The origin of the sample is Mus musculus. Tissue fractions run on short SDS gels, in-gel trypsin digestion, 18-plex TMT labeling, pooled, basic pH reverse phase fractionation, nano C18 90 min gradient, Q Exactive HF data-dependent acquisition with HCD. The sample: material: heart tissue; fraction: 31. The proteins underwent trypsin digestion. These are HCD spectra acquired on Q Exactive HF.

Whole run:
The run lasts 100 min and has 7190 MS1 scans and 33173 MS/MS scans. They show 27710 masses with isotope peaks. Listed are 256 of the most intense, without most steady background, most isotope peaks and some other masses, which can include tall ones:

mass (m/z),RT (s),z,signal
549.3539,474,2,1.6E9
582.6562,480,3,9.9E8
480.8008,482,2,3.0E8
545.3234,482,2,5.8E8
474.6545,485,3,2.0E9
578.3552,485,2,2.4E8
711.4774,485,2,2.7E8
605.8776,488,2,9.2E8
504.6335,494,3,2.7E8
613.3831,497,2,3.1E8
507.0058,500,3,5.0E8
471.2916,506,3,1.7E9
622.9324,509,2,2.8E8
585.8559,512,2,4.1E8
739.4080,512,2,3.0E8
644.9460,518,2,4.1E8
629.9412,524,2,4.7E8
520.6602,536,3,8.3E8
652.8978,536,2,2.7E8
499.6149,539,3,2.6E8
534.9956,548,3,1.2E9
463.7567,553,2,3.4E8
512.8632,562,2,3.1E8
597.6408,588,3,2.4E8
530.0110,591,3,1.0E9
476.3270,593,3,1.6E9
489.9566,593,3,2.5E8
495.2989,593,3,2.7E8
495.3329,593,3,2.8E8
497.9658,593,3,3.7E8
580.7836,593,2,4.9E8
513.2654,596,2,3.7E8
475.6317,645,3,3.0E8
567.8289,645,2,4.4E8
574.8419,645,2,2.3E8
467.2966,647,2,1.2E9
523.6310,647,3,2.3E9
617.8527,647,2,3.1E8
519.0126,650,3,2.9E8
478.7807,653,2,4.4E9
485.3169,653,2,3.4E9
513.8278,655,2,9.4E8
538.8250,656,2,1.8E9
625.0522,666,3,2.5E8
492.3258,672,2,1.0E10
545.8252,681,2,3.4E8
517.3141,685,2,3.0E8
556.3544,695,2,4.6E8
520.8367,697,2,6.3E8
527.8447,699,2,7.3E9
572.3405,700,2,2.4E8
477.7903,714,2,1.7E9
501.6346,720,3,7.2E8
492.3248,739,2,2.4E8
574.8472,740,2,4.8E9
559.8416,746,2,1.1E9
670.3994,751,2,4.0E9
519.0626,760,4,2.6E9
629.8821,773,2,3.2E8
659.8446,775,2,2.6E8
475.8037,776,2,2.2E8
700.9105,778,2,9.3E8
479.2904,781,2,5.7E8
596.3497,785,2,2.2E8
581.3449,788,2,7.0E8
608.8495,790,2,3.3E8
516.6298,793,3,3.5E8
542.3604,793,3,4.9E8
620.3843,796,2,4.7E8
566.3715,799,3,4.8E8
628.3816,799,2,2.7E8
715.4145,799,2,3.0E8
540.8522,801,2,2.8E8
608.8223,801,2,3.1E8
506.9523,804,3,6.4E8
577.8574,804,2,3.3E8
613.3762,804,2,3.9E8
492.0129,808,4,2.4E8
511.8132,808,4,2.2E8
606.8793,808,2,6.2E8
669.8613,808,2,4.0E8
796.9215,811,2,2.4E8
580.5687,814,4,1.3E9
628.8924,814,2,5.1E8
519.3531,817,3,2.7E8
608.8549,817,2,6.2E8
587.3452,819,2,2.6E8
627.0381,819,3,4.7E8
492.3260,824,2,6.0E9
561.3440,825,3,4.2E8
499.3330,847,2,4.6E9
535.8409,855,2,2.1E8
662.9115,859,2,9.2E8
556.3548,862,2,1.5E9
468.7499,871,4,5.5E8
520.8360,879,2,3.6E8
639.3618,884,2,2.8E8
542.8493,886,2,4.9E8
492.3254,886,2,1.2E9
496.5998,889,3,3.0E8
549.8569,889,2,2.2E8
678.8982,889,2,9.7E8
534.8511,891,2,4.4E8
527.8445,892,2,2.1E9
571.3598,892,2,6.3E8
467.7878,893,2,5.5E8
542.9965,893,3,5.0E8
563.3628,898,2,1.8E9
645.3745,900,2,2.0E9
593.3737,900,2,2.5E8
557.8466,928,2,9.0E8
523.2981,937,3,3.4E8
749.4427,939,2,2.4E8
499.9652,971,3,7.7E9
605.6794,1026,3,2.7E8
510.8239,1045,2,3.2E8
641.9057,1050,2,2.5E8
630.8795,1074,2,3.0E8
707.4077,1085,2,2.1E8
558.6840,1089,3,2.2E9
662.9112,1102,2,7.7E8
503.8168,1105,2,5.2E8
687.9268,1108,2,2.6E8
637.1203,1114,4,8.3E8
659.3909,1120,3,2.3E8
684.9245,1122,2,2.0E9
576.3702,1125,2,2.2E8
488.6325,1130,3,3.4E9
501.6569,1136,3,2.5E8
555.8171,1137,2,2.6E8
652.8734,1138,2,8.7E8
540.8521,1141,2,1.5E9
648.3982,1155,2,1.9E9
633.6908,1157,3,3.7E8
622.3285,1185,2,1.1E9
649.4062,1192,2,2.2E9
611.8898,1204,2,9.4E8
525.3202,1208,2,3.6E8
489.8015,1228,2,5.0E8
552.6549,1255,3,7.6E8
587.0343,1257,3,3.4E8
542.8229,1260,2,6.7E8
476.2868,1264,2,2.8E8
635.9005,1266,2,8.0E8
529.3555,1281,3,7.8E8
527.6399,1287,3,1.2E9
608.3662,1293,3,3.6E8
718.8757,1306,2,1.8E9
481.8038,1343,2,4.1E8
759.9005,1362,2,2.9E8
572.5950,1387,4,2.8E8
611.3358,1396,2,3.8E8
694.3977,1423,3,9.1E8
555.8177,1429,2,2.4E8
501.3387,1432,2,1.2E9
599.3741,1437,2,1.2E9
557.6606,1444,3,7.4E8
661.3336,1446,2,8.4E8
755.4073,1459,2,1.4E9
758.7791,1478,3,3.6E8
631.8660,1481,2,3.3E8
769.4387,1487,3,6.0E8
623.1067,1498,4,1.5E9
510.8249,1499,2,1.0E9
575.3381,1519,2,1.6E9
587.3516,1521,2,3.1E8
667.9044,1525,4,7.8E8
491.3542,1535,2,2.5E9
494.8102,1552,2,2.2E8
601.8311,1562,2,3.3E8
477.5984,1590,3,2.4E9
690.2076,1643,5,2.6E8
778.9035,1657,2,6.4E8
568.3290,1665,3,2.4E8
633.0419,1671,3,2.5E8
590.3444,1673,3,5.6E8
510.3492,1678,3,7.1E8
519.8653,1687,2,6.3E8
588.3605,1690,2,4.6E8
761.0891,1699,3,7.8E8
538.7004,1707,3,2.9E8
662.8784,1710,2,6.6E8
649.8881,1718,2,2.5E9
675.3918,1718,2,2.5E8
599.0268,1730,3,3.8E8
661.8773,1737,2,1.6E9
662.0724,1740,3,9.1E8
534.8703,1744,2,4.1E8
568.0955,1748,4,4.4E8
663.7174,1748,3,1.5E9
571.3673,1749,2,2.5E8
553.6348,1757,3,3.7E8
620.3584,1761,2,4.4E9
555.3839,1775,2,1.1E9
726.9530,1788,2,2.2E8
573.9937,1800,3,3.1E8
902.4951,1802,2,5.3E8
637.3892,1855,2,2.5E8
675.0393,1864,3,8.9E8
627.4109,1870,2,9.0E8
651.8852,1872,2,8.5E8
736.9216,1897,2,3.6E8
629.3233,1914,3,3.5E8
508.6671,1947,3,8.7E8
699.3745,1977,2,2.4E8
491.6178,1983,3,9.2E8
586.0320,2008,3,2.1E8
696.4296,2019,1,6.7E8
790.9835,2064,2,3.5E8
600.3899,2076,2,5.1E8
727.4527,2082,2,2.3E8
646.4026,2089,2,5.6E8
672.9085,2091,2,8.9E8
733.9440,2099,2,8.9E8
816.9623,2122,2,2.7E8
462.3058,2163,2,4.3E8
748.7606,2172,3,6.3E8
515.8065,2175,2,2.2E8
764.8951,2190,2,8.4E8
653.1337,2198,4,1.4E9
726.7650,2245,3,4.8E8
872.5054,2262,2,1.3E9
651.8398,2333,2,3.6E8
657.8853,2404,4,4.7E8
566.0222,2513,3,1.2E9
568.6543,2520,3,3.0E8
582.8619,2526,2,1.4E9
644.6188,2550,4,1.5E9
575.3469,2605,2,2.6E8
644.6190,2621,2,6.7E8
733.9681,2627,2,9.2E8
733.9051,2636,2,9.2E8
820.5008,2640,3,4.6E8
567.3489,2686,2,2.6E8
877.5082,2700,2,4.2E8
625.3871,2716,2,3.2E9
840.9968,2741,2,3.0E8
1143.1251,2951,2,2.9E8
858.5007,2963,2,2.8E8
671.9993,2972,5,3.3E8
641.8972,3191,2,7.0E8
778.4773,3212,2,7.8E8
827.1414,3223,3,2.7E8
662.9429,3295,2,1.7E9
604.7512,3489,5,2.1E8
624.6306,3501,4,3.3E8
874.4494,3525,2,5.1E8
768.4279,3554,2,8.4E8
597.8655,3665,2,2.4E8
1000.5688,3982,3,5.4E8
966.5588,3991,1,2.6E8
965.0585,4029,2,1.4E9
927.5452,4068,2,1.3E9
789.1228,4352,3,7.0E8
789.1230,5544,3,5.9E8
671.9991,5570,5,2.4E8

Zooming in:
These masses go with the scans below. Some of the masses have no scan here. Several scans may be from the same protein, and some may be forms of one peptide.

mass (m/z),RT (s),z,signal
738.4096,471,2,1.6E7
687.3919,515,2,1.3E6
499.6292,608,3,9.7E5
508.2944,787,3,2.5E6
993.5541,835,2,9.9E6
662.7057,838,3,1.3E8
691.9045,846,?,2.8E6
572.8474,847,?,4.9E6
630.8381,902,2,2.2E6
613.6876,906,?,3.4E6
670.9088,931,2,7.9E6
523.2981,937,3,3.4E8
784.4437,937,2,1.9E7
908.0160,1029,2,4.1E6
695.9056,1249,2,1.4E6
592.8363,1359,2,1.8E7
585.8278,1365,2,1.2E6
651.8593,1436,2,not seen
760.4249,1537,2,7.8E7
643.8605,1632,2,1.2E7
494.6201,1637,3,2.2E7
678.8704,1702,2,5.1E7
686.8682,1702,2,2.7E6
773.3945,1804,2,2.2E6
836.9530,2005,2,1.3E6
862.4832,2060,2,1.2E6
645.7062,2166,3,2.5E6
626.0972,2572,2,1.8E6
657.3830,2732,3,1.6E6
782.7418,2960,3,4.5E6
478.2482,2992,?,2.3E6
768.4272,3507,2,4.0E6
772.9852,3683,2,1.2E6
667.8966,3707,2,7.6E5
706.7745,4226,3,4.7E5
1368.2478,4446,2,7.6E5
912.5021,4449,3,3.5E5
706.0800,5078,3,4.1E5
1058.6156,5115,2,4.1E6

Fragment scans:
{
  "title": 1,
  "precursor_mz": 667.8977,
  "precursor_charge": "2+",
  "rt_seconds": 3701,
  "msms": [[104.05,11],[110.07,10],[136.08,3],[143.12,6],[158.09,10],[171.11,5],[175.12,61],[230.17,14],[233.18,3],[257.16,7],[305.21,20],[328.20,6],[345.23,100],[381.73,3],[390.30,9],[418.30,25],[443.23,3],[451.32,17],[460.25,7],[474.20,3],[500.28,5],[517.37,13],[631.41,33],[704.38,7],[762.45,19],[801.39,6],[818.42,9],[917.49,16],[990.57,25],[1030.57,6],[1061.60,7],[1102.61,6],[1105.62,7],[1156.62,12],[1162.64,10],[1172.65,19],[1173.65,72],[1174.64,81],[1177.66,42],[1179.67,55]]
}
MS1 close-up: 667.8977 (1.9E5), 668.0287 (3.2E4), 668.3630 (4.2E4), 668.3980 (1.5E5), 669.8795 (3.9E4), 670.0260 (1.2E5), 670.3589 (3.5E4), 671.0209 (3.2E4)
First choice: (+304.21)-LVNMLDAVR
Certainty: near certain
Annotation:
mz,ion
345.23,y3
175.12,y1
631.41,b3
418.30,b1
990.57,b6
305.21,whole tag
762.45,b4
917.49,y8
517.37,b2
104.05,imm. M
158.09,y1-NH3
390.30,a1
818.42,y7
257.16,y2-NH3
460.25,y4
1061.60,b7
704.38,y6
328.20,y3-NH3
143.12,internal AV-CO
801.39,y7-NH3
171.11,internal AV
474.20,internal NMLD
443.23,y4-NH3

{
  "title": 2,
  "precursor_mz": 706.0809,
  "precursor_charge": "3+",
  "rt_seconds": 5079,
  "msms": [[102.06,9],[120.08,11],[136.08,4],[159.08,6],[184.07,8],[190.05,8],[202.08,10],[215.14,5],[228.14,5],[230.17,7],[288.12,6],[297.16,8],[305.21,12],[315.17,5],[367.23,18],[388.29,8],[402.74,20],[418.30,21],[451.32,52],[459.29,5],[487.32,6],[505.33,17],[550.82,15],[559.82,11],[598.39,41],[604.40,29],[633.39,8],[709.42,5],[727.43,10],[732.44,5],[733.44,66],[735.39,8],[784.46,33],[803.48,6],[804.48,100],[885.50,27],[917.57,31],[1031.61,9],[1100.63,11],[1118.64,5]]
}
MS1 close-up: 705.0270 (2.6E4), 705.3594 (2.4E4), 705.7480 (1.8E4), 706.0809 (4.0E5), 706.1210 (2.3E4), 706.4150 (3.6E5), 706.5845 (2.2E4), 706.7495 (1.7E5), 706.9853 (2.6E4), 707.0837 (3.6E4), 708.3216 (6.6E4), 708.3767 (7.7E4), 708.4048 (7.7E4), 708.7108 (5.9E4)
First choice: (+304.21)-LSVEALNSLTGEFK(+304.21)
Certainty: near certain
Annotation:
mz,ion
804.48,b5
733.44,b4
451.32,y1
598.39,y2
784.46,y4
917.57,b6
604.40,b3
885.50,y5
418.30,b1
505.33,b2
305.21,whole tag
120.08,imm. F
1100.63,b8-H2O
727.43,y3
202.08,internal NS
1031.61,b7
102.06,imm. E
297.16,internal LNS-H2O
184.07,internal NS-H2O
288.12,internal TGE
487.32,b2-H2O
159.08,internal TG
228.14,internal LN
315.17,internal LNS
1118.64,b8
709.42,y3-H2O
215.14,internal LT

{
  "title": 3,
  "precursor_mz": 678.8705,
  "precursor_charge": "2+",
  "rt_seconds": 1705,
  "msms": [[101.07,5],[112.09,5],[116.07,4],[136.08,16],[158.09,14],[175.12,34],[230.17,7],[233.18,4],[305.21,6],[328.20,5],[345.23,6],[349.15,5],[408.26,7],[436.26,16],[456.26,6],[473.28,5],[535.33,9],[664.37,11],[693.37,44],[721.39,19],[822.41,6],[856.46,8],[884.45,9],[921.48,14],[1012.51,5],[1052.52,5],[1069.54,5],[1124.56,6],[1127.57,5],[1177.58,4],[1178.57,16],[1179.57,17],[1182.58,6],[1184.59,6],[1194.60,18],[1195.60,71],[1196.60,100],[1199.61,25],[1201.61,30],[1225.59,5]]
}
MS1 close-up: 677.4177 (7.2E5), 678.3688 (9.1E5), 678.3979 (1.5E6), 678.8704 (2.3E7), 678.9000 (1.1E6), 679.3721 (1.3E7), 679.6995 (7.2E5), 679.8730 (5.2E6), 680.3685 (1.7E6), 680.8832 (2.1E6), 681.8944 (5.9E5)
First choice: (+304.21)-MVEGYQGLR
Certainty: near certain
Annotation:
mz,ion
693.37,y6
175.12,y1
721.39,b4
136.08,imm. Y
436.26,b1
921.48,y8
158.09,y1-NH3
664.37,b3
535.33,b2
884.45,b5
856.46,a5
408.26,a1
305.21,whole tag
822.41,y7
345.23,y3
456.26,y4-NH3
328.20,y3-NH3
1069.54,b7
1012.51,b6
101.07,imm. Q
473.28,y4
349.15,internal GYQ
112.09,imm. R-NH3

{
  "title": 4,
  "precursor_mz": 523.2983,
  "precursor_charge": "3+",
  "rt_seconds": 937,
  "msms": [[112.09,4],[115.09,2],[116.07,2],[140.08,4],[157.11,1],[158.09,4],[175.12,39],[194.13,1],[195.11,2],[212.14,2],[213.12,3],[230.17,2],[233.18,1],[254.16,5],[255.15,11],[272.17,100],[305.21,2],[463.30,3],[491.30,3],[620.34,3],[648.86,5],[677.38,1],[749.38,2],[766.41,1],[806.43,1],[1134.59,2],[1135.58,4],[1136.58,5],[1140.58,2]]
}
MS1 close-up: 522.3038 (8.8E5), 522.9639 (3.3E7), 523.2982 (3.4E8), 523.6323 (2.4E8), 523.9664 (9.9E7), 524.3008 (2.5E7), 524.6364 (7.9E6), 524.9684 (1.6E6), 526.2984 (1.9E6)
First choice: (+304.21)-WEEK(+304.21)DPR
Certainty: very likely
Annotation:
mz,ion
272.17,y2
175.12,y1
255.15,y2-NH3
648.86,b5²⁺
254.16,y2-H2O
158.09,y1-NH3
112.09,imm. R-NH3
491.30,b1
463.30,a1
620.34,b2
305.21,whole tag
749.38,b3
806.43,internal EEK(+304.21)D
157.11,y1-H2O
677.38,internal EK(+304.21)D

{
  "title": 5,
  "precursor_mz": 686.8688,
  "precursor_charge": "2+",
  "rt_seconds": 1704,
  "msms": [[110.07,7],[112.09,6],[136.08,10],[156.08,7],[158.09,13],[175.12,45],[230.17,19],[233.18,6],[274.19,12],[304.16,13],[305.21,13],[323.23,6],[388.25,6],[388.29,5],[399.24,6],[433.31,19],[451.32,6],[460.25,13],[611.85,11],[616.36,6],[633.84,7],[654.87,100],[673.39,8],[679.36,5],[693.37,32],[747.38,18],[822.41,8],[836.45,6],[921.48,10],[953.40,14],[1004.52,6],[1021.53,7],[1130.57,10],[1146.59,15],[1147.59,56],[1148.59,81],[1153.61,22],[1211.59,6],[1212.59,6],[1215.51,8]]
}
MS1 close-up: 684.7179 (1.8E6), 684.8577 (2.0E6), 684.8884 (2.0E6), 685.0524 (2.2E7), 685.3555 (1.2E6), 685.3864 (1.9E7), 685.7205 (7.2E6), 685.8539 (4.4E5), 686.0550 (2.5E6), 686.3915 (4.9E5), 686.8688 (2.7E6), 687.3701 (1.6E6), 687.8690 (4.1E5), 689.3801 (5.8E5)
Against scan 3, this peptide measures about 16.00 Da heavier. The peaks in common include that scan's y1, y6, y7 and y8.
First choice: (+304.21)-M(+15.99)VEGYQGLR
Certainty: near certain
Annotation:
mz,ion
654.87,parent-CH4SO²⁺
175.12,y1
693.37,y6
158.09,y1-NH3
305.21,whole tag
921.48,y8
136.08,imm. Y
673.39,b4-CH4SO
822.41,y7
1021.53,b7-CH4SO
836.45,b5-CH4SO
616.36,b3-CH4SO
112.09,imm. R-NH3

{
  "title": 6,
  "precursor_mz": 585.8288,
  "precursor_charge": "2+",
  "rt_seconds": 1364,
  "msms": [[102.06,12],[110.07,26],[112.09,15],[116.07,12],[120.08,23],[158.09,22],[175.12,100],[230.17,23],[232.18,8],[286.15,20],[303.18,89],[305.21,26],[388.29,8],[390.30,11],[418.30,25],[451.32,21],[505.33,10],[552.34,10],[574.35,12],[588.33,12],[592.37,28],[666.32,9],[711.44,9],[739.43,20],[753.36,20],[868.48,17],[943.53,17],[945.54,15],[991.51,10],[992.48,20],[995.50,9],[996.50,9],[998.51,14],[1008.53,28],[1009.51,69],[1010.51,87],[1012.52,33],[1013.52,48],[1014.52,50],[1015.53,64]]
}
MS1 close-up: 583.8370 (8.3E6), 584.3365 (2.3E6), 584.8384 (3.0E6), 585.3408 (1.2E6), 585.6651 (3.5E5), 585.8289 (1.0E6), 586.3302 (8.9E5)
First choice: (+304.21)-ISSFEQR
Certainty: near certain
Annotation:
mz,ion
175.12,y1
303.18,y2
592.37,b3
305.21,whole tag
418.30,b1
120.08,imm. F
158.09,y1-NH3
739.43,b4
286.15,y2-NH3
753.36,y6
868.48,b5
112.09,imm. R-NH3
574.35,b3-H2O
102.06,imm. E
390.30,a1
505.33,b2
711.44,a4
666.32,y5

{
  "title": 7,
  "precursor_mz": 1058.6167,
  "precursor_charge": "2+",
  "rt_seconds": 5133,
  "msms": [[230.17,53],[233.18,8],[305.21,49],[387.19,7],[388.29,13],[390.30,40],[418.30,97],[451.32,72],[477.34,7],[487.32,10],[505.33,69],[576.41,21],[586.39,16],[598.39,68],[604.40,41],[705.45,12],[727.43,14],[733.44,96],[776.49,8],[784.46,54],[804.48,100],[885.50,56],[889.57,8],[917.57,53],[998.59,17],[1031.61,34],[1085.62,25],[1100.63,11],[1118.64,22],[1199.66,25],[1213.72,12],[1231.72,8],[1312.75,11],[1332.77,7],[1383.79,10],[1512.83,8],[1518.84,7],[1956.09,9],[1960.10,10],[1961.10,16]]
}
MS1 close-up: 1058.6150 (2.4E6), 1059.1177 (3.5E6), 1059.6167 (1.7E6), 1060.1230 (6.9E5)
The same neutral mass as scan 2, at another charge. Recurring here: scan 2's b6, b7, b8, y1, y2, y3, y4 and y5.
First choice: (+304.21)-LSVEALNSLTGEFK(+304.21)
Certainty: near certain
Annotation:
mz,ion
804.48,b5
418.30,b1
733.44,b4
451.32,y1
505.33,b2
598.39,y2
885.50,y5
784.46,y4
917.57,b6
305.21,whole tag
604.40,b3
390.30,a1
1031.61,b7
1085.62,y7
1199.66,y8
1118.64,b8
576.41,a3
998.59,y6
586.39,b3-H2O
727.43,y3
1213.72,b9-H2O
705.45,a4
1100.63,b8-H2O
1312.75,y9
487.32,b2-H2O
1383.79,y10
776.49,a5
889.57,a6
1512.83,y11
1231.72,b9
1518.84,b12
477.34,a2
387.19,internal SVEA
1332.77,b10

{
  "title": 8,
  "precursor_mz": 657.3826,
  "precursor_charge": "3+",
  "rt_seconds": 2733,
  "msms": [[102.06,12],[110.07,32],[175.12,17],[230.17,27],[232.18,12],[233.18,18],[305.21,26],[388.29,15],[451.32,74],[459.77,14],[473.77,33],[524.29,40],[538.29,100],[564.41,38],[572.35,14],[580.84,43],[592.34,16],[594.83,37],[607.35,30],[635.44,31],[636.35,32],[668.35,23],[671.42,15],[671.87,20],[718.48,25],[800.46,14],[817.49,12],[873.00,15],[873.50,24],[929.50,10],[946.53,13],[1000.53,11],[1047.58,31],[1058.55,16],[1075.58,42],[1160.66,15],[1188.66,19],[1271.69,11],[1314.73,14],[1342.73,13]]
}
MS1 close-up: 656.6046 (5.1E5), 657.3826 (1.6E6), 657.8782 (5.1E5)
First choice: (+304.21)-RQVEEEIM(+15.99)ALK(+304.21)
Certainty: near certain
Annotation:
mz,ion
538.29,b6²⁺
451.32,y1
1075.58,b6
564.41,y2
594.83,b7²⁺
473.77,b5²⁺
635.44,y3
1047.58,a6
305.21,whole tag
718.48,y4-CH4SO
668.35,b8²⁺
1188.66,b7
1058.55,b6-NH3
671.42,b3-NH3
1160.66,a7
800.46,b4-NH3
572.35,b2-NH3
946.53,b5
1342.73,b9-CH4SO
102.06,imm. E
817.49,b4
1271.69,b8-CH4SO
929.50,b5-NH3

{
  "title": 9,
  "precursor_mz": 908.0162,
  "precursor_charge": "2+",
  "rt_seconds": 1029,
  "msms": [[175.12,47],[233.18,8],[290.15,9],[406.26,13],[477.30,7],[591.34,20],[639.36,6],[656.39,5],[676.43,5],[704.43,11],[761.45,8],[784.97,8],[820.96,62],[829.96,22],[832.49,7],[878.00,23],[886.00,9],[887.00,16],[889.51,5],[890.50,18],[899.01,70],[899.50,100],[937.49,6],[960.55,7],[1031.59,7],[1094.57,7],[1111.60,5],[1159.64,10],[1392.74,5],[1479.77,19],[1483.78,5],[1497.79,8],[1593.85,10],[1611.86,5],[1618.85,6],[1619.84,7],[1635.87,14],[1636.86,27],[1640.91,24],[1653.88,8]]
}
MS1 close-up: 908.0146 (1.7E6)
First choice: (+304.21)-TANLGAGAAQPLRDR
Certainty: near certain
Annotation:
mz,ion
899.50,parent-NH3²⁺
899.01,parent-H2O²⁺
820.96,b14²⁺
175.12,y1
1640.91,b14
591.34,b3
406.26,b1
704.43,b4
1159.64,b10
290.15,y2
761.45,b5
1031.59,b9
1094.57,y11-NH3
477.30,b2
960.55,b8
832.49,b6
639.36,y5-NH3
676.43,a4
889.51,b7
656.39,y5
1111.60,y11
1392.74,y14-NH3

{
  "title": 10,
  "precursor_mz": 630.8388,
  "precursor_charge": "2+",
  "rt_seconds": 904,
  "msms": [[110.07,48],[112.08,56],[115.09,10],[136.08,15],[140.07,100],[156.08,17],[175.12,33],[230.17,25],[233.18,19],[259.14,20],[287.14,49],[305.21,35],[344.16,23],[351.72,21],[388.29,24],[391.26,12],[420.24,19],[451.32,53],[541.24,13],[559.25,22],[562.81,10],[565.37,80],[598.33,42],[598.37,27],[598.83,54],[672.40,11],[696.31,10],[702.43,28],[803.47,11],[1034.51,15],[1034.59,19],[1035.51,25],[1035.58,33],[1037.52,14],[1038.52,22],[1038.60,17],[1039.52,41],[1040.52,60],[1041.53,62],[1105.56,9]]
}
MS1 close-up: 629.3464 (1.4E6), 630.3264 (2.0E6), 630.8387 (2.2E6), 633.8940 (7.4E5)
First choice: (+42.01)-PFGNTHNK(+304.21)
Certainty: near certain
Annotation:
mz,ion
140.07,b1
565.37,y2
112.08,a1
451.32,y1
287.14,b2
110.07,imm. H
305.21,whole tag
702.43,y3
344.16,b3
559.25,b5
259.14,a2
541.24,b5-H2O
803.47,y4
696.31,b6

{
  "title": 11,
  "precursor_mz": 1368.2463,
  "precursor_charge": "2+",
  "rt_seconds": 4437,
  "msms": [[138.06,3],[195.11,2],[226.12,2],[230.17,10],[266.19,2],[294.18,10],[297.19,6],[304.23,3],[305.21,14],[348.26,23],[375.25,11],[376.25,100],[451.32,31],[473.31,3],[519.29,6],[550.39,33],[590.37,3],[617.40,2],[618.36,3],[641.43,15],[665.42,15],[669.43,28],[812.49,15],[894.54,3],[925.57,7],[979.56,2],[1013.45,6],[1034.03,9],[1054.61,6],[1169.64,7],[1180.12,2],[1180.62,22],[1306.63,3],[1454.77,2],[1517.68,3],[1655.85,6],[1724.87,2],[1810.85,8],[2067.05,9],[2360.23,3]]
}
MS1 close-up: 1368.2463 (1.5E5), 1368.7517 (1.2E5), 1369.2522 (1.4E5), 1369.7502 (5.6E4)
First choice: (+304.21)-APPVPGAVSGGSGEVDELFDVK(+304.21)
Certainty: near certain
Annotation:
mz,ion
376.25,b1
550.39,y2
451.32,y1
669.43,b4
348.26,a1
1180.62,y21²⁺
665.42,y3
812.49,y4
641.43,a4
305.21,whole tag
294.18,internal PPV
2067.05,y18
1034.03,y18²⁺
1169.64,y7
925.57,y5
519.29,internal PPVPGA
1054.61,y6
1655.85,y13
2360.23,y21
473.31,b2
894.54,b7
226.12,internal PGA
1454.77,y10
195.11,internal PP
1724.87,y14-H2O

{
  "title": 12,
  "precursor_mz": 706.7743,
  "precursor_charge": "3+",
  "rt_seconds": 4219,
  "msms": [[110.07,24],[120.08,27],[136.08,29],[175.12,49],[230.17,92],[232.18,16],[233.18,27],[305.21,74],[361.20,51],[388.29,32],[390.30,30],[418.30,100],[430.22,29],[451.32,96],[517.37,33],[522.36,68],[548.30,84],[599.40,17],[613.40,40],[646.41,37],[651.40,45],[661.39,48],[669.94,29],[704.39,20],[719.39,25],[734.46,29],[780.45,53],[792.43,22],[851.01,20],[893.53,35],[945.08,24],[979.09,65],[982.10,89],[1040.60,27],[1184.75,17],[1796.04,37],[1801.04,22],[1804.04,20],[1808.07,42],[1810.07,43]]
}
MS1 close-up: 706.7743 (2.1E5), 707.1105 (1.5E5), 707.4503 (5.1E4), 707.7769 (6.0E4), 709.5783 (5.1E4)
First choice: (+304.21)-LVEK(+304.21)FLEEAK(+304.21)
Certainty: near certain
Annotation:
mz,ion
418.30,b1
451.32,y1
305.21,whole tag
522.36,y2
780.45,y4
651.40,y3
613.40,b5²⁺
646.41,b3
893.53,y5
517.37,b2
390.30,a1
669.94,b6²⁺
734.46,b7²⁺
120.08,imm. F
1040.60,y6
851.01,y9²⁺

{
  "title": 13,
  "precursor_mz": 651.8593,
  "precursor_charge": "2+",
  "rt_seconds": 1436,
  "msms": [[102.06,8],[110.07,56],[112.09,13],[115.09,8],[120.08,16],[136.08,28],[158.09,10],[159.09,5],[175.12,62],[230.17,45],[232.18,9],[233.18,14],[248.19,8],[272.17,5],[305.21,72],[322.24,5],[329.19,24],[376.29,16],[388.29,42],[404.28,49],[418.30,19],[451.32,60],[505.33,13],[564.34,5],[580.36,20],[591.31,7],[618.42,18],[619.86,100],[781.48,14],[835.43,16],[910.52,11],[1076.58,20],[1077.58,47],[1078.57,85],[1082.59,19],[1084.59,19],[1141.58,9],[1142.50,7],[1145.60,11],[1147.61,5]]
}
First choice: (+304.21)-VTIYEAM(+15.99)R
Certainty: near certain
Annotation:
mz,ion
619.86,parent-CH4SO²⁺
305.21,whole tag
175.12,y1
404.28,b1
136.08,imm. Y
329.19,y3-CH4SO
618.42,b3
835.43,y7-CH4SO
376.29,a1
781.48,b4
505.33,b2
112.09,imm. R-NH3
910.52,b5
158.09,y1-NH3
102.06,imm. E

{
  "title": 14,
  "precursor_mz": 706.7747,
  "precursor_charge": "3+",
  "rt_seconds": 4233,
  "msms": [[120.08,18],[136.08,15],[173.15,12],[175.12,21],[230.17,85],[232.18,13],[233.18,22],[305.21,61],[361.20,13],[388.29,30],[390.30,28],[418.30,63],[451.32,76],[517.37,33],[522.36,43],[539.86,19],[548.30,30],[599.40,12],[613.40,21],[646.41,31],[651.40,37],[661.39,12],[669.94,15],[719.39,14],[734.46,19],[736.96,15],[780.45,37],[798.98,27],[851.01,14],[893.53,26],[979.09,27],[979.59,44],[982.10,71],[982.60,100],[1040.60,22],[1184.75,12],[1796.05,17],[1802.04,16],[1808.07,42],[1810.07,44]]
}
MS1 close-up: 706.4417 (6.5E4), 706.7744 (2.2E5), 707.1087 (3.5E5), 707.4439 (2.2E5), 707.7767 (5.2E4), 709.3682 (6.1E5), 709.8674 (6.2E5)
Same precursor as scan 12 and at about the same time. Shared peaks include that scan's b7²⁺, y1, y2, y3, y4, y5, y6 and y9²⁺.
First choice: (+304.21)-LVEK(+304.21)FLEEAK(+304.21)
Certainty: near certain
Annotation:
mz,ion
451.32,y1
418.30,b1
305.21,whole tag
522.36,y2
780.45,y4
651.40,y3
517.37,b2
646.41,b3
390.30,a1
798.98,b8²⁺
893.53,y5
1040.60,y6
613.40,b5²⁺
734.46,b7²⁺
539.86,b4²⁺
120.08,imm. F
669.94,b6²⁺
736.96,y7²⁺
851.01,y9²⁺

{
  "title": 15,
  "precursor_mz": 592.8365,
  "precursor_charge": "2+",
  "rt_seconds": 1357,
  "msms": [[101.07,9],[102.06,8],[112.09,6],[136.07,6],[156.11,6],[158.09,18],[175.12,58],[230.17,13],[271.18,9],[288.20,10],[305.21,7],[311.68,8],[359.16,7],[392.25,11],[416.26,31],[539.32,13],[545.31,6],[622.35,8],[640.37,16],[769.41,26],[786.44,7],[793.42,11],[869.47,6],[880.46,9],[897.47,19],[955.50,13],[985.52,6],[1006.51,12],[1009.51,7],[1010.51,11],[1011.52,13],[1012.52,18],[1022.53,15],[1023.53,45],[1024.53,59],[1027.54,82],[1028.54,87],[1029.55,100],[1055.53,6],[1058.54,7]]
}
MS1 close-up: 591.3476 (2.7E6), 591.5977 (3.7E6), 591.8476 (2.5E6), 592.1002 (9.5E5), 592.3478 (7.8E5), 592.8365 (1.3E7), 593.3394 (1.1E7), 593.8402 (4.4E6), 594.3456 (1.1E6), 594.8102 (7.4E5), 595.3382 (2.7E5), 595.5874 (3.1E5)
First choice: (+304.21)-SFTEQLR
Certainty: near certain
Annotation:
mz,ion
175.12,y1
416.26,y3
769.41,b4
897.47,b5
158.09,y1-NH3
640.37,b3
539.32,b2
793.42,y6
392.25,b1
288.20,y2
271.18,y2-NH3
101.07,imm. Q
102.06,imm. E
622.35,b3-H2O
305.21,whole tag
359.16,internal TEQ
869.47,a5
545.31,y4
112.09,imm. R-NH3

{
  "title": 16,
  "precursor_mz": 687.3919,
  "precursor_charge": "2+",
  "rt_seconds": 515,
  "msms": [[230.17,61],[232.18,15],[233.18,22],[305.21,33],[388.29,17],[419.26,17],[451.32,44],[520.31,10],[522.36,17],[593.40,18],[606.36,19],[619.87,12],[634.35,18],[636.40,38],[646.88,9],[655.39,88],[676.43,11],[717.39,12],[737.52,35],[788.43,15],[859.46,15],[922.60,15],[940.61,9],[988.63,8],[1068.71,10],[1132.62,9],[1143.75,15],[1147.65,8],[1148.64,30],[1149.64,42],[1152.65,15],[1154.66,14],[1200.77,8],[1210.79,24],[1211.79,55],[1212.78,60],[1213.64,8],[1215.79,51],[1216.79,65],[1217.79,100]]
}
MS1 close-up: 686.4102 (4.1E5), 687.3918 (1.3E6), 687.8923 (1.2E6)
First choice: (+304.21)-NTNM(+15.99)AAK(+304.21)
Certainty: very likely
Annotation:
mz,ion
655.39,parent-CH4SO²⁺
451.32,y1
305.21,whole tag
606.36,a3
634.35,b3
593.40,y3
522.36,y2
419.26,b1
788.43,b5-CH4SO
859.46,b6-CH4SO
717.39,b4-CH4SO
676.43,y4-CH4SO
520.31,b2

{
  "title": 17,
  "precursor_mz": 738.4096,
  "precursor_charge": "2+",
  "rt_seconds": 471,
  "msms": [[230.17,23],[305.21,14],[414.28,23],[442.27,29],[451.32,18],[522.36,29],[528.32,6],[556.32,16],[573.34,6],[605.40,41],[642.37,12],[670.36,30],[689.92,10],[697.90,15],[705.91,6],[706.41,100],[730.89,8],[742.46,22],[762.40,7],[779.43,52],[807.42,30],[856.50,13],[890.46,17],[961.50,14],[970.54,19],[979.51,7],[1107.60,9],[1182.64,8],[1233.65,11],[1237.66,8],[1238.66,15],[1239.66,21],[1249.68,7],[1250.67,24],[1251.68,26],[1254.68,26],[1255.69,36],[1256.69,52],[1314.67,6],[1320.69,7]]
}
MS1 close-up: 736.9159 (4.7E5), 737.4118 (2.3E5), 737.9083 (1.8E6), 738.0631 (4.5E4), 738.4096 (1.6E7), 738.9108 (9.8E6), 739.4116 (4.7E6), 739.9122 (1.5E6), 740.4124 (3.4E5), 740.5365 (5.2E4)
First choice: (+304.21)-HNNHM(+15.99)AK(+304.21)
Certainty: near certain
Annotation:
mz,ion
706.41,parent-CH4SO²⁺
779.43,a4
605.40,y3-CH4SO
670.36,b3
807.42,b4
522.36,y2
442.27,b1
414.28,a1
742.46,y4-CH4SO
970.54,y6-CH4SO
451.32,y1
890.46,b5-CH4SO
556.32,b2
305.21,whole tag
961.50,b6-CH4SO
856.50,y5-CH4SO
642.37,a3
528.32,a2

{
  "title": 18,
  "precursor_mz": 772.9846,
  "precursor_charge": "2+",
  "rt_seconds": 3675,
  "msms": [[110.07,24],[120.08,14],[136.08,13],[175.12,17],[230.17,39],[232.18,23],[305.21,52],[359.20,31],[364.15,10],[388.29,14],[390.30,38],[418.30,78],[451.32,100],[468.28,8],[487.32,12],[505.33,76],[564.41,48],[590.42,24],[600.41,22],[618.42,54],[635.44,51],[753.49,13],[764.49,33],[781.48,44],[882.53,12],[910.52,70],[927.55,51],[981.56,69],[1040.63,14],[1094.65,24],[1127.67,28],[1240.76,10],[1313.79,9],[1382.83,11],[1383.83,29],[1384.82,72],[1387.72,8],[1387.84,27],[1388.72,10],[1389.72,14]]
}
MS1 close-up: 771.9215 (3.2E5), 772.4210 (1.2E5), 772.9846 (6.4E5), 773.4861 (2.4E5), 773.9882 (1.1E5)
First choice: (+304.21)-LSIYEALK(+304.21)
Certainty: near certain
Annotation:
mz,ion
451.32,y1
418.30,b1
505.33,b2
910.52,b5
981.56,b6
618.42,b3
305.21,whole tag
635.44,y3
927.55,y5
564.41,y2
781.48,b4
390.30,a1
764.49,y4
1127.67,y7
1094.65,b7
590.42,a3
600.41,b3-H2O
1040.63,y6
753.49,a4
136.08,imm. Y
487.32,b2-H2O
882.53,a5
364.15,internal YEA

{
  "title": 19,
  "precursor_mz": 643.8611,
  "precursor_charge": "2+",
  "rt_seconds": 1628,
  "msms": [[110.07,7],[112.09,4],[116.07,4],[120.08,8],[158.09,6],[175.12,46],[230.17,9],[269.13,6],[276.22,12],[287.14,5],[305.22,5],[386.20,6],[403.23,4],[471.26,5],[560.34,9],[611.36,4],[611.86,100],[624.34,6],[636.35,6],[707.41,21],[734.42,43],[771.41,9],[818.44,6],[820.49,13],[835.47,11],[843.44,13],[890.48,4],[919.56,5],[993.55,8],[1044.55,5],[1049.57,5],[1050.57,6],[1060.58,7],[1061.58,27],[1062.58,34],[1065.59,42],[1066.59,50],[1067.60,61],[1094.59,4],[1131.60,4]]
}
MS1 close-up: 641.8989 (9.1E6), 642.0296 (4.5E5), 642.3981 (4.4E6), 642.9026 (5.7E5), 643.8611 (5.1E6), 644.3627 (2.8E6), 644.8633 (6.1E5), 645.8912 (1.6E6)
First choice: (+304.21)-M(+15.99)TAFIVER
Certainty: near certain
Annotation:
mz,ion
611.86,parent-CH4SO²⁺
175.12,y1
734.42,y6
707.41,b4-CH4SO
820.49,b5-CH4SO
835.47,y7
560.34,b3-CH4SO
771.41,b4
120.08,imm. F
624.34,b3
386.20,y3-NH3
158.09,y1-NH3
818.44,y7-NH3
305.22,whole tag
287.14,y2-NH3
919.56,b6-CH4SO
1094.59,b7-H2O
112.09,imm. R-NH3
403.23,y3

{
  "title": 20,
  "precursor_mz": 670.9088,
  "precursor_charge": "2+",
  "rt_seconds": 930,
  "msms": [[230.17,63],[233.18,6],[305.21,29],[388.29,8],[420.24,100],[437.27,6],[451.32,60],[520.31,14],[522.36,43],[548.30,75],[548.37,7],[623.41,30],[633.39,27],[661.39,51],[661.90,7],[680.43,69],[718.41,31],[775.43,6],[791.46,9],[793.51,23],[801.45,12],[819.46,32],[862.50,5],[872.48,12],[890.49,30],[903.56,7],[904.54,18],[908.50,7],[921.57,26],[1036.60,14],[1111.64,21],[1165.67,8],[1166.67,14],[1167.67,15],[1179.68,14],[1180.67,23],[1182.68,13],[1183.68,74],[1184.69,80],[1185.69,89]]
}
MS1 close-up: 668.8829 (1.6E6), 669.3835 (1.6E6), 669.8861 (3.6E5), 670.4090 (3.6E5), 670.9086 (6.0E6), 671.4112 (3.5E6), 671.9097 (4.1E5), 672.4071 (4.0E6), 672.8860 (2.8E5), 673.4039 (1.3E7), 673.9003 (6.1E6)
First choice: (+304.21)-DQLGTAK(+304.21)
Certainty: near certain
Annotation:
mz,ion
420.24,b1
548.30,b2
680.43,y4
451.32,y1
661.39,b3
522.36,y2
819.46,b5
718.41,b4
890.49,b6
623.41,y3
305.21,whole tag
633.39,a3
921.57,y6
793.51,y5
904.54,y6-NH3
520.31,a2
872.48,b6-H2O
801.45,b5-H2O
791.46,a5
661.90,parent-H2O²⁺
903.56,y6-H2O
862.50,a6

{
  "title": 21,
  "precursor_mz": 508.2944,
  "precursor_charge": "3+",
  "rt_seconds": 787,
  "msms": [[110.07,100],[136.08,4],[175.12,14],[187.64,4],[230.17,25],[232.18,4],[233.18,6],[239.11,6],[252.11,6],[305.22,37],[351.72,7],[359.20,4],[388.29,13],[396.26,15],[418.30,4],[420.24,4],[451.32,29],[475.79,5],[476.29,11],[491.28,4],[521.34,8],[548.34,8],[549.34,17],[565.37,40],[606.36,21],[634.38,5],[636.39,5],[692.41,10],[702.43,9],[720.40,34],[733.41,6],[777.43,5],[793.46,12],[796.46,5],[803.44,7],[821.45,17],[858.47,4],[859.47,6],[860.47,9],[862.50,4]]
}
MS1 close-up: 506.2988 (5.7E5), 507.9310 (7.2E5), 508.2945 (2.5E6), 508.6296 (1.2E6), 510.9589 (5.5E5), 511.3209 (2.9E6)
Against scan 10, the neutral mass is about 262.20 Da heavier. Recurring here: scan 10's y1, y2 and y3. Shifted by that mass: scan 10's b2 to 549.34, b3 to 606.36, b5 to 821.45.
First choice: (+304.21)-PFGNTHNK(+304.21)
Certainty: near certain
Annotation:
mz,ion
110.07,imm. H
565.37,y2
305.22,whole tag
720.40,b4
451.32,y1
606.36,b3
549.34,b2
821.45,b5
793.46,a5
692.41,a4
702.43,y3
521.34,a2
548.34,y2-NH3
803.44,b5-H2O
351.72,y3²⁺
252.11,internal HN
239.11,internal TH

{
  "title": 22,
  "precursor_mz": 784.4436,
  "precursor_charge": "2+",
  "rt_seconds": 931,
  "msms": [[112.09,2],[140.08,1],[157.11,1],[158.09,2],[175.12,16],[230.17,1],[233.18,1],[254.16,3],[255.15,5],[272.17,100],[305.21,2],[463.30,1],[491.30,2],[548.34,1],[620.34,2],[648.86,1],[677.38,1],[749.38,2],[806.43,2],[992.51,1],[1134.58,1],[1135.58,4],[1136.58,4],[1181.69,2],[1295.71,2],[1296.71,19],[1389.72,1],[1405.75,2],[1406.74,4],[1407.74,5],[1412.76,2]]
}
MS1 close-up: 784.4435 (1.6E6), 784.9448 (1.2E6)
The same neutral mass as scan 4, at another charge and at about the same time. The peaks in common include scan 4's b1, b2, b3, b5²⁺, y1 and y2.
First choice: (+304.21)-WEEK(+304.21)DPR
Certainty: near certain
Annotation:
mz,ion
272.17,y2
1296.71,b5
175.12,y1
255.15,y2-NH3
254.16,y2-H2O
491.30,b1
620.34,b2
749.38,b3
806.43,internal EEK(+304.21)D
1181.69,b4
158.09,y1-NH3
112.09,imm. R-NH3
305.21,whole tag
677.38,internal EK(+304.21)D
648.86,b5²⁺
463.30,a1
548.34,internal K(+304.21)D
157.11,y1-H2O

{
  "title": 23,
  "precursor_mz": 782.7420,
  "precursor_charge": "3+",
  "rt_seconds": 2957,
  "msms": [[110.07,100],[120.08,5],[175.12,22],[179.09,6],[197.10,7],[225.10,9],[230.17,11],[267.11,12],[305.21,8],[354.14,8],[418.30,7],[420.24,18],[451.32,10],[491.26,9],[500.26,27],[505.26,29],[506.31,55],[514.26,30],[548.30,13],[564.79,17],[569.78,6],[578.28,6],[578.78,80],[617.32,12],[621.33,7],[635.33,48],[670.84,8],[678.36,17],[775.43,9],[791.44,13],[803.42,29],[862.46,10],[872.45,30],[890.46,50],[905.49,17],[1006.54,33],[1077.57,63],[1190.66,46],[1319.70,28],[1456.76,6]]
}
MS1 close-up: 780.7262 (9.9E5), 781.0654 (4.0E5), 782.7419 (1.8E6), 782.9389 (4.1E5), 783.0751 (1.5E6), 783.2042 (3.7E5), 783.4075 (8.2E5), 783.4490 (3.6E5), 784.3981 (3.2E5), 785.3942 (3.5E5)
First choice: (+304.21)-DQSPASHEIATNLGDFALR
Certainty: toss-up
Lower-ranked matches: (+304.21)-DQSPASHEIATNLGDFAIR, toss-up
Annotation (best match):
mz,ion
110.07,imm. H
578.78,b8²⁺
1077.57,y10
506.31,y4
890.46,b6
635.33,b3
1190.66,y11
1006.54,y9
514.26,b7²⁺
872.45,b6-H2O
505.26,b7-H2O²⁺
803.42,b5
1319.70,y12
175.12,y1
420.24,b1
678.36,y6
905.49,y8
548.30,b2
791.44,y7
267.11,internal HE
617.32,b3-H2O
862.46,a6
775.43,a5
225.10,internal SH
305.21,whole tag
670.84,b10²⁺
354.14,internal SHE
197.10,internal SH-CO
569.78,b8-H2O²⁺
1456.76,y13
120.08,imm. F

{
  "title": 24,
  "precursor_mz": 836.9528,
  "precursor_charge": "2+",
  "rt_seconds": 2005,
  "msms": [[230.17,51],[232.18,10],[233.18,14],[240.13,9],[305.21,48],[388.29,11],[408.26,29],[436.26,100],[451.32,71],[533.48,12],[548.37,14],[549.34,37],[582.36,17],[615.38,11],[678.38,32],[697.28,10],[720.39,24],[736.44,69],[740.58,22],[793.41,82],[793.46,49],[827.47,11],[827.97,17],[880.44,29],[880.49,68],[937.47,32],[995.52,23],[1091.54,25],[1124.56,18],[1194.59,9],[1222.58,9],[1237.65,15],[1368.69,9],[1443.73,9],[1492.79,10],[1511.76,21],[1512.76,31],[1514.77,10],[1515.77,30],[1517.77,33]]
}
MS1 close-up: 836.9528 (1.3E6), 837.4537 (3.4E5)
First choice: (+304.21)-MIEDSGPGMK(+304.21)
Certainty: near certain
Annotation:
mz,ion
436.26,b1
793.41,b4
451.32,y1
736.44,y4
880.49,y6
793.46,y5
305.21,whole tag
549.34,b2
937.47,b6
678.38,b3
408.26,a1
880.44,b5
1091.54,b8
995.52,y7
1124.56,y8
582.36,y2
1237.65,y9
1222.58,b9
1194.59,a9

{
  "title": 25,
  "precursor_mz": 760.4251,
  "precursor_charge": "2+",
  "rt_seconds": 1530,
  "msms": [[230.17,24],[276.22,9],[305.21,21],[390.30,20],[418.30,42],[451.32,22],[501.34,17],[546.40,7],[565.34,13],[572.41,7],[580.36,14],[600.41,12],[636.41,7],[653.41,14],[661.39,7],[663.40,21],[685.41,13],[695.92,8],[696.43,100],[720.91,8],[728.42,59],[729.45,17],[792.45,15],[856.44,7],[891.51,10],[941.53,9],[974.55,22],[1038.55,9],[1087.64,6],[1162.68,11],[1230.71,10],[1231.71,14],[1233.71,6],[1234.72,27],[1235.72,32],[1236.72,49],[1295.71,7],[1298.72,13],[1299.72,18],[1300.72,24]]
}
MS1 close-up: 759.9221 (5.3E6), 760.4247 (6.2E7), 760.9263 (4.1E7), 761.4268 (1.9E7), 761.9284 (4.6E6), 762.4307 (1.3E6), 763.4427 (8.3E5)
First choice: (+304.21)-LM(+15.99)VEM(+15.99)EK(+304.21)
Certainty: near certain
Annotation:
mz,ion
728.42,parent-CH4SO²⁺
418.30,b1
451.32,y1
663.40,y3-CH4SO
305.21,whole tag
390.30,a1
729.45,b4-CH4SO
501.34,b2-CH4SO
792.45,y4-CH4SO
580.36,y2
565.34,b2
600.41,b3-CH4SO
891.51,y5-CH4SO
1038.55,y6-CH4SO
636.41,a3
856.44,y4

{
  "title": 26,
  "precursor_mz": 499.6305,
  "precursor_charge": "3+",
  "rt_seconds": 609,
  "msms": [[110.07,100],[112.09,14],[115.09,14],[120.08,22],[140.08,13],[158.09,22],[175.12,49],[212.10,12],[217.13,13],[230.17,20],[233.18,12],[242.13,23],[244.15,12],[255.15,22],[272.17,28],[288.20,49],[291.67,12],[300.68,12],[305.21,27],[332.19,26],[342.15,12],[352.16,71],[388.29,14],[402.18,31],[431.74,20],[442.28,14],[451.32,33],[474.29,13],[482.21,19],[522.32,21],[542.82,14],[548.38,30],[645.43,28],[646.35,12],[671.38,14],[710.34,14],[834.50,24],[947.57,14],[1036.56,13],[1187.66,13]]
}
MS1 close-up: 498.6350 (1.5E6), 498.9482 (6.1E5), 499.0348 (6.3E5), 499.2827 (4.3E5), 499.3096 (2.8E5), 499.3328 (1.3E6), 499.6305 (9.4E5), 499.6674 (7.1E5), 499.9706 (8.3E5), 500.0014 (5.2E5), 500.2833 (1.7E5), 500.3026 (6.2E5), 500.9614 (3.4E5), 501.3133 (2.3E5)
First choice: (+304.21)-RSDAQIHIPR
Certainty: very likely
Annotation:
mz,ion
110.07,imm. H
175.12,y1
272.17,y2
305.21,whole tag
332.19,b3²⁺
834.50,y7
158.09,y1-NH3
255.15,y2-NH3
522.32,y4
431.74,b5²⁺
112.09,imm. R-NH3
1036.56,y9
646.35,b3-NH3

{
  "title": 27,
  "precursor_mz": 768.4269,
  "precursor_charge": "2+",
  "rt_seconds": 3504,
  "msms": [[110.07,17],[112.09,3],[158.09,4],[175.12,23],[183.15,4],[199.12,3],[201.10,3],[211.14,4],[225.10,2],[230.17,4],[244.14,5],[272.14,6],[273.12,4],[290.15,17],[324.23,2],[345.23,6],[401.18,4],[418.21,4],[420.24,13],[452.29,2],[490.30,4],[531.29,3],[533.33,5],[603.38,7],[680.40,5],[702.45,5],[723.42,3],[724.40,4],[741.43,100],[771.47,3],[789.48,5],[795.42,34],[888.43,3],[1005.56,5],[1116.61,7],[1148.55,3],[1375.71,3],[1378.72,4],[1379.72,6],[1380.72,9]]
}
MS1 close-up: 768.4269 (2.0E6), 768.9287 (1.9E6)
First choice: (+304.21)-DLFDPIIQDR
Certainty: near certain
Annotation:
mz,ion
741.43,y6
795.42,b4
175.12,y1
290.15,y2
420.24,b1
1116.61,y9
272.14,y2-H2O
533.33,b2
1005.56,b6
680.40,b3
273.12,y2-NH3
418.21,y3
158.09,y1-NH3
211.14,internal PI
401.18,y3-NH3
724.40,y6-NH3
183.15,internal PI-CO
723.42,y6-H2O
112.09,imm. R-NH3
531.29,y4
452.29,internal PIIQ
324.23,internal PII

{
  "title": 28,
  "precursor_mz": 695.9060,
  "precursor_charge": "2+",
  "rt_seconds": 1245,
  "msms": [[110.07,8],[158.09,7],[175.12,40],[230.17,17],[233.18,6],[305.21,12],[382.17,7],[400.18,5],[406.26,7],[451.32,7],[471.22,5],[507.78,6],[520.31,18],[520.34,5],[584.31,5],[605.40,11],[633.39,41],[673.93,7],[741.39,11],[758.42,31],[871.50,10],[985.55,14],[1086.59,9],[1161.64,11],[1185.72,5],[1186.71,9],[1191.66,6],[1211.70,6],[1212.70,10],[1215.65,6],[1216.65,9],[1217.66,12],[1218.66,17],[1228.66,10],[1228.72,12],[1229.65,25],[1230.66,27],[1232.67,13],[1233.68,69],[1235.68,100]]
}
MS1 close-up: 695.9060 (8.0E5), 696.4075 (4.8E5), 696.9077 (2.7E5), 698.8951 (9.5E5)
First choice: (+304.21)-TNLPSNTALR
Certainty: very likely
Annotation:
mz,ion
633.39,b3
175.12,y1
758.42,y7
520.31,b2
985.55,y9
305.21,whole tag
741.39,y7-NH3
605.40,a3
871.50,y8
158.09,y1-NH3
406.26,b1
584.31,internal PSNTAL
400.18,internal PSNT
471.22,internal PSNTA

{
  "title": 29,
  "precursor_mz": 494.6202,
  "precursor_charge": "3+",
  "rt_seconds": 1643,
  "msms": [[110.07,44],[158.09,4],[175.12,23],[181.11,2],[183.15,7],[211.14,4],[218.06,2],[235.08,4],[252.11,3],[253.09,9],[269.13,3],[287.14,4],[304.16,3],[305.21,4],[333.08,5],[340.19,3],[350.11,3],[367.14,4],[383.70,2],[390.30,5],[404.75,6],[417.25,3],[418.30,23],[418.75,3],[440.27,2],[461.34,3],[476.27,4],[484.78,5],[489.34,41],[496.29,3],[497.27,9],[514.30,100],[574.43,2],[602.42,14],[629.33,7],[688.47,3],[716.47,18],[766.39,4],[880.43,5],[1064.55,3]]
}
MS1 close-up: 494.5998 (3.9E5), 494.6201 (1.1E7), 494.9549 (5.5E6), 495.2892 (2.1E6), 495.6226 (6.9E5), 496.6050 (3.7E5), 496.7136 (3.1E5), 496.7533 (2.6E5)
First choice: (+304.21)-LAINHDPLER
Certainty: near certain
Annotation:
mz,ion
514.30,y4
110.07,imm. H
489.34,b2
175.12,y1
418.30,b1
716.47,b4
602.42,b3
253.09,internal HD
497.27,y4-NH3
629.33,y5
183.15,internal PL-CO
880.43,y7
390.30,a1
484.78,b6²⁺
211.14,internal PL
287.14,y2-NH3
766.39,y6
367.14,internal NHD
476.27,b6-NH3²⁺
158.09,y1-NH3
305.21,whole tag
418.75,b5-NH3²⁺
340.19,internal PLE
252.11,internal NH
688.47,a4
1064.55,y9
417.25,y3
304.16,y2
496.29,y4-H2O
461.34,a2
383.70,y6²⁺
574.43,a3

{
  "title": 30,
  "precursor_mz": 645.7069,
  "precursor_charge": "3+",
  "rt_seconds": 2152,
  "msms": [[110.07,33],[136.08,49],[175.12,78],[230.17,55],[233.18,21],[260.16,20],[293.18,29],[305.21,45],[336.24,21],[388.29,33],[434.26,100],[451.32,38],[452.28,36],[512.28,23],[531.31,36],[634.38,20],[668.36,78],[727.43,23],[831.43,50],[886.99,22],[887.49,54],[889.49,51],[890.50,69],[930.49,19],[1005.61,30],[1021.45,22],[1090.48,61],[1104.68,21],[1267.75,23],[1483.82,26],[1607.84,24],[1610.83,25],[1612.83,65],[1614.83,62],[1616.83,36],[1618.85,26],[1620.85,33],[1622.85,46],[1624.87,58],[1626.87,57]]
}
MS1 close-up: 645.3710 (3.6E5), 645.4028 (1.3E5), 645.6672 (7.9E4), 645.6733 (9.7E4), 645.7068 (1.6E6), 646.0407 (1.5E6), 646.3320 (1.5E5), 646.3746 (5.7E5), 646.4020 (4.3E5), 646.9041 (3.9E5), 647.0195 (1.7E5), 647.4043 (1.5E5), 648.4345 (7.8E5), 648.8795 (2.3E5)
First choice: (+304.21)-FSEYVNNGLK(+304.21)R
Certainty: near certain
Annotation:
mz,ion
668.36,b3
175.12,y1
831.43,b4
136.08,imm. Y
305.21,whole tag
452.28,b1
1005.61,y6
1483.82,y10
1267.75,y8
1104.68,y7
634.38,y8²⁺
930.49,b5

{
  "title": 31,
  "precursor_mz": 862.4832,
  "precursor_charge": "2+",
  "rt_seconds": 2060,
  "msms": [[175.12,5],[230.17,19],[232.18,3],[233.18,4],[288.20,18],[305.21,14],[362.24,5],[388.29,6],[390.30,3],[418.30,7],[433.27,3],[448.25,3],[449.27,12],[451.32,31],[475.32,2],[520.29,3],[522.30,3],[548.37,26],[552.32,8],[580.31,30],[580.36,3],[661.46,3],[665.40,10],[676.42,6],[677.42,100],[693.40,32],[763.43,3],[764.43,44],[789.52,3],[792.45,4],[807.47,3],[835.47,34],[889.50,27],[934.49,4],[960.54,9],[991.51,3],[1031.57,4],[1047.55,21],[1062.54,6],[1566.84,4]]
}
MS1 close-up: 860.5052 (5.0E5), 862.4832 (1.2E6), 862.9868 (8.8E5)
First choice: (+304.21)-GSMIAAPDPEK(+304.21)
Certainty: near certain
Annotation:
mz,ion
677.42,y3
764.43,b5
835.47,b6
693.40,b4
451.32,y1
580.31,b3
889.50,y5
1047.55,b8
305.21,whole tag
449.27,b2
665.40,a4
960.54,y6
552.32,a3
362.24,b1
1031.57,y7
792.45,y4
580.36,y2
807.47,a6

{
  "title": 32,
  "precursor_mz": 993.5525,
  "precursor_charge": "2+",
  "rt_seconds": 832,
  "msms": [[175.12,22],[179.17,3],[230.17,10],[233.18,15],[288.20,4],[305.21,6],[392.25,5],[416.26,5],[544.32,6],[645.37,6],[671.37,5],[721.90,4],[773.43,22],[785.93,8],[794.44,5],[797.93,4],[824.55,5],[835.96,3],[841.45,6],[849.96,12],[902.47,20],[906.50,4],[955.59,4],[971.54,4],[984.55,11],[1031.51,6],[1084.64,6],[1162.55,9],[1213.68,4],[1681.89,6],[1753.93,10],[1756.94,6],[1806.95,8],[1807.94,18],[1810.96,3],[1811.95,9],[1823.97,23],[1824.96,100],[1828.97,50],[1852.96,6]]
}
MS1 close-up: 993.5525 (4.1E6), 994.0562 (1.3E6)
First choice: (+304.21)-SK(+304.21)MEEQTQQIR
Certainty: near certain
Annotation:
mz,ion
175.12,y1
773.43,y6
902.47,y7
849.96,b9²⁺
984.55,parent-H2O²⁺
1162.55,y9
785.93,b8²⁺
544.32,y4
1031.51,y8
305.21,whole tag
1084.64,b4
841.45,b9-NH3²⁺
645.37,y5
824.55,b2
392.25,b1
416.26,y3
671.37,b6²⁺
1213.68,b5
721.90,b7²⁺
797.93,y10²⁺
906.50,b10²⁺
288.20,y2
955.59,b3

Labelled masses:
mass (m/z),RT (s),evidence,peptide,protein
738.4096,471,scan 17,(+304.21)-HNNHM(+15.99)AK(+304.21),Ckm (or a close relative)
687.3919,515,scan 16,(+304.21)-NTNM(+15.99)AAK(+304.21),Plec
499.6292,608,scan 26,(+304.21)-RSDAQIHIPR,Serpina1d
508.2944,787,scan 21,(+304.21)-PFGNTHNK(+304.21),Ckm
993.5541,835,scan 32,(+304.21)-SK(+304.21)MEEQTQQIR,Apoe
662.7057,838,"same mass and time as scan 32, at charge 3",(+304.21)-SK(+304.21)MEEQTQQIR,Apoe
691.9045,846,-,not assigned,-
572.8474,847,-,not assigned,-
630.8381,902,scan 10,(+42.01)-PFGNTHNK(+304.21),Ckm
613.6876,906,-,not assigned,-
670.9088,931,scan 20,(+304.21)-DQLGTAK(+304.21),Dync1h1
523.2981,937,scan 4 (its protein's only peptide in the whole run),(+304.21)-WEEK(+304.21)DPR,Ndufa8 (rests on one peptide)
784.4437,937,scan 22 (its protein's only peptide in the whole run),(+304.21)-WEEK(+304.21)DPR,Ndufa8 (rests on one peptide)
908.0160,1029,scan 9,(+304.21)-TANLGAGAAQPLRDR,Apoe
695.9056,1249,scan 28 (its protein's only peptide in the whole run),(+304.21)-TNLPSNTALR,Aox1 (rests on one peptide)
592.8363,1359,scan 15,(+304.21)-SFTEQLR,Ago2
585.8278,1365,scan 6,(+304.21)-ISSFEQR,Mypn
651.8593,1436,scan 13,(+304.21)-VTIYEAM(+15.99)R,Plec
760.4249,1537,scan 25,(+304.21)-LM(+15.99)VEM(+15.99)EK(+304.21),Ckm
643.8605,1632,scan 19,(+304.21)-M(+15.99)TAFIVER,Acad9
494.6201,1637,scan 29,(+304.21)-LAINHDPLER,Mypn
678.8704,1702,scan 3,(+304.21)-MVEGYQGLR,Plec
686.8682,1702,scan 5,(+304.21)-M(+15.99)VEGYQGLR,Plec
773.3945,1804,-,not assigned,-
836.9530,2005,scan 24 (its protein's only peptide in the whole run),(+304.21)-MIEDSGPGMK(+304.21),Vps45 (rests on one peptide)
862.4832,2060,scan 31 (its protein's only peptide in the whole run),(+304.21)-GSMIAAPDPEK(+304.21),Man2c1 (rests on one peptide)
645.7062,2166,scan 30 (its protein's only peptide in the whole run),(+304.21)-FSEYVNNGLK(+304.21)R,Timm21 (rests on one peptide)
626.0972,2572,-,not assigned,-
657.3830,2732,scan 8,(+304.21)-RQVEEEIM(+15.99)ALK(+304.21),Plec
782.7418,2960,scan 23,(+304.21)-DQSPASHEIATNLGDFALR (I or L uncertain),Serpina1d
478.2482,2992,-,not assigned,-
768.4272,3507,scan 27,(+304.21)-DLFDPIIQDR,Ckm
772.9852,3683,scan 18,(+304.21)-LSIYEALK(+304.21),Plec
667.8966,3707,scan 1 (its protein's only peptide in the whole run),(+304.21)-LVNMLDAVR,Cavin2 (rests on one peptide)
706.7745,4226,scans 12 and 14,(+304.21)-LVEK(+304.21)FLEEAK(+304.21),Serpina1d (or a close relative)
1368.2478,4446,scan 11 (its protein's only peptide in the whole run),(+304.21)-APPVPGAVSGGSGEVDELFDVK(+304.21),Cope (rests on one peptide)
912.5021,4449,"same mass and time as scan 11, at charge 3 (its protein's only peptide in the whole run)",(+304.21)-APPVPGAVSGGSGEVDELFDVK(+304.21),Cope (rests on one peptide)
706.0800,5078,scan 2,(+304.21)-LSVEALNSLTGEFK(+304.21),Ckm
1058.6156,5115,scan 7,(+304.21)-LSVEALNSLTGEFK(+304.21),Ckm

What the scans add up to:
- Scans 2, 7, 10, 17, 21, 25 and 27: 5 peptides of Creatine kinase M-type (Ckm, P07310). These scans cover residues 2-9, 26-32, 87-96, 157-170 and 359-365 of its 381 residues. 1 of the peptides could also come from a close relative.
- Scans 3, 5, 8, 13, 16 and 18: 5 peptides of Plectin (Plec, Q9QXS1). These scans cover residues 319-327, 793-799, 2066-2076, 3182-3189 and 3513-3520 of its 4691 residues.
- Scans 6 and 29: 2 peptides of Myopalladin (Mypn, Q5DTJ9). These scans cover residues 79-88 and 901-907 of its 1315 residues.
- Scans 9 and 32: 2 peptides of Apolipoprotein E (Apoe, P08226). These scans cover residues 202-216 and 251-261 of its 311 residues.
- Scans 12, 14, 23 and 26: 3 peptides of Alpha-1-antitrypsin 1-4 (Serpina1d, Q00897). These scans cover residues 36-54, 144-153 and 299-308 of its 413 residues. 1 of the peptides could also come from a close relative.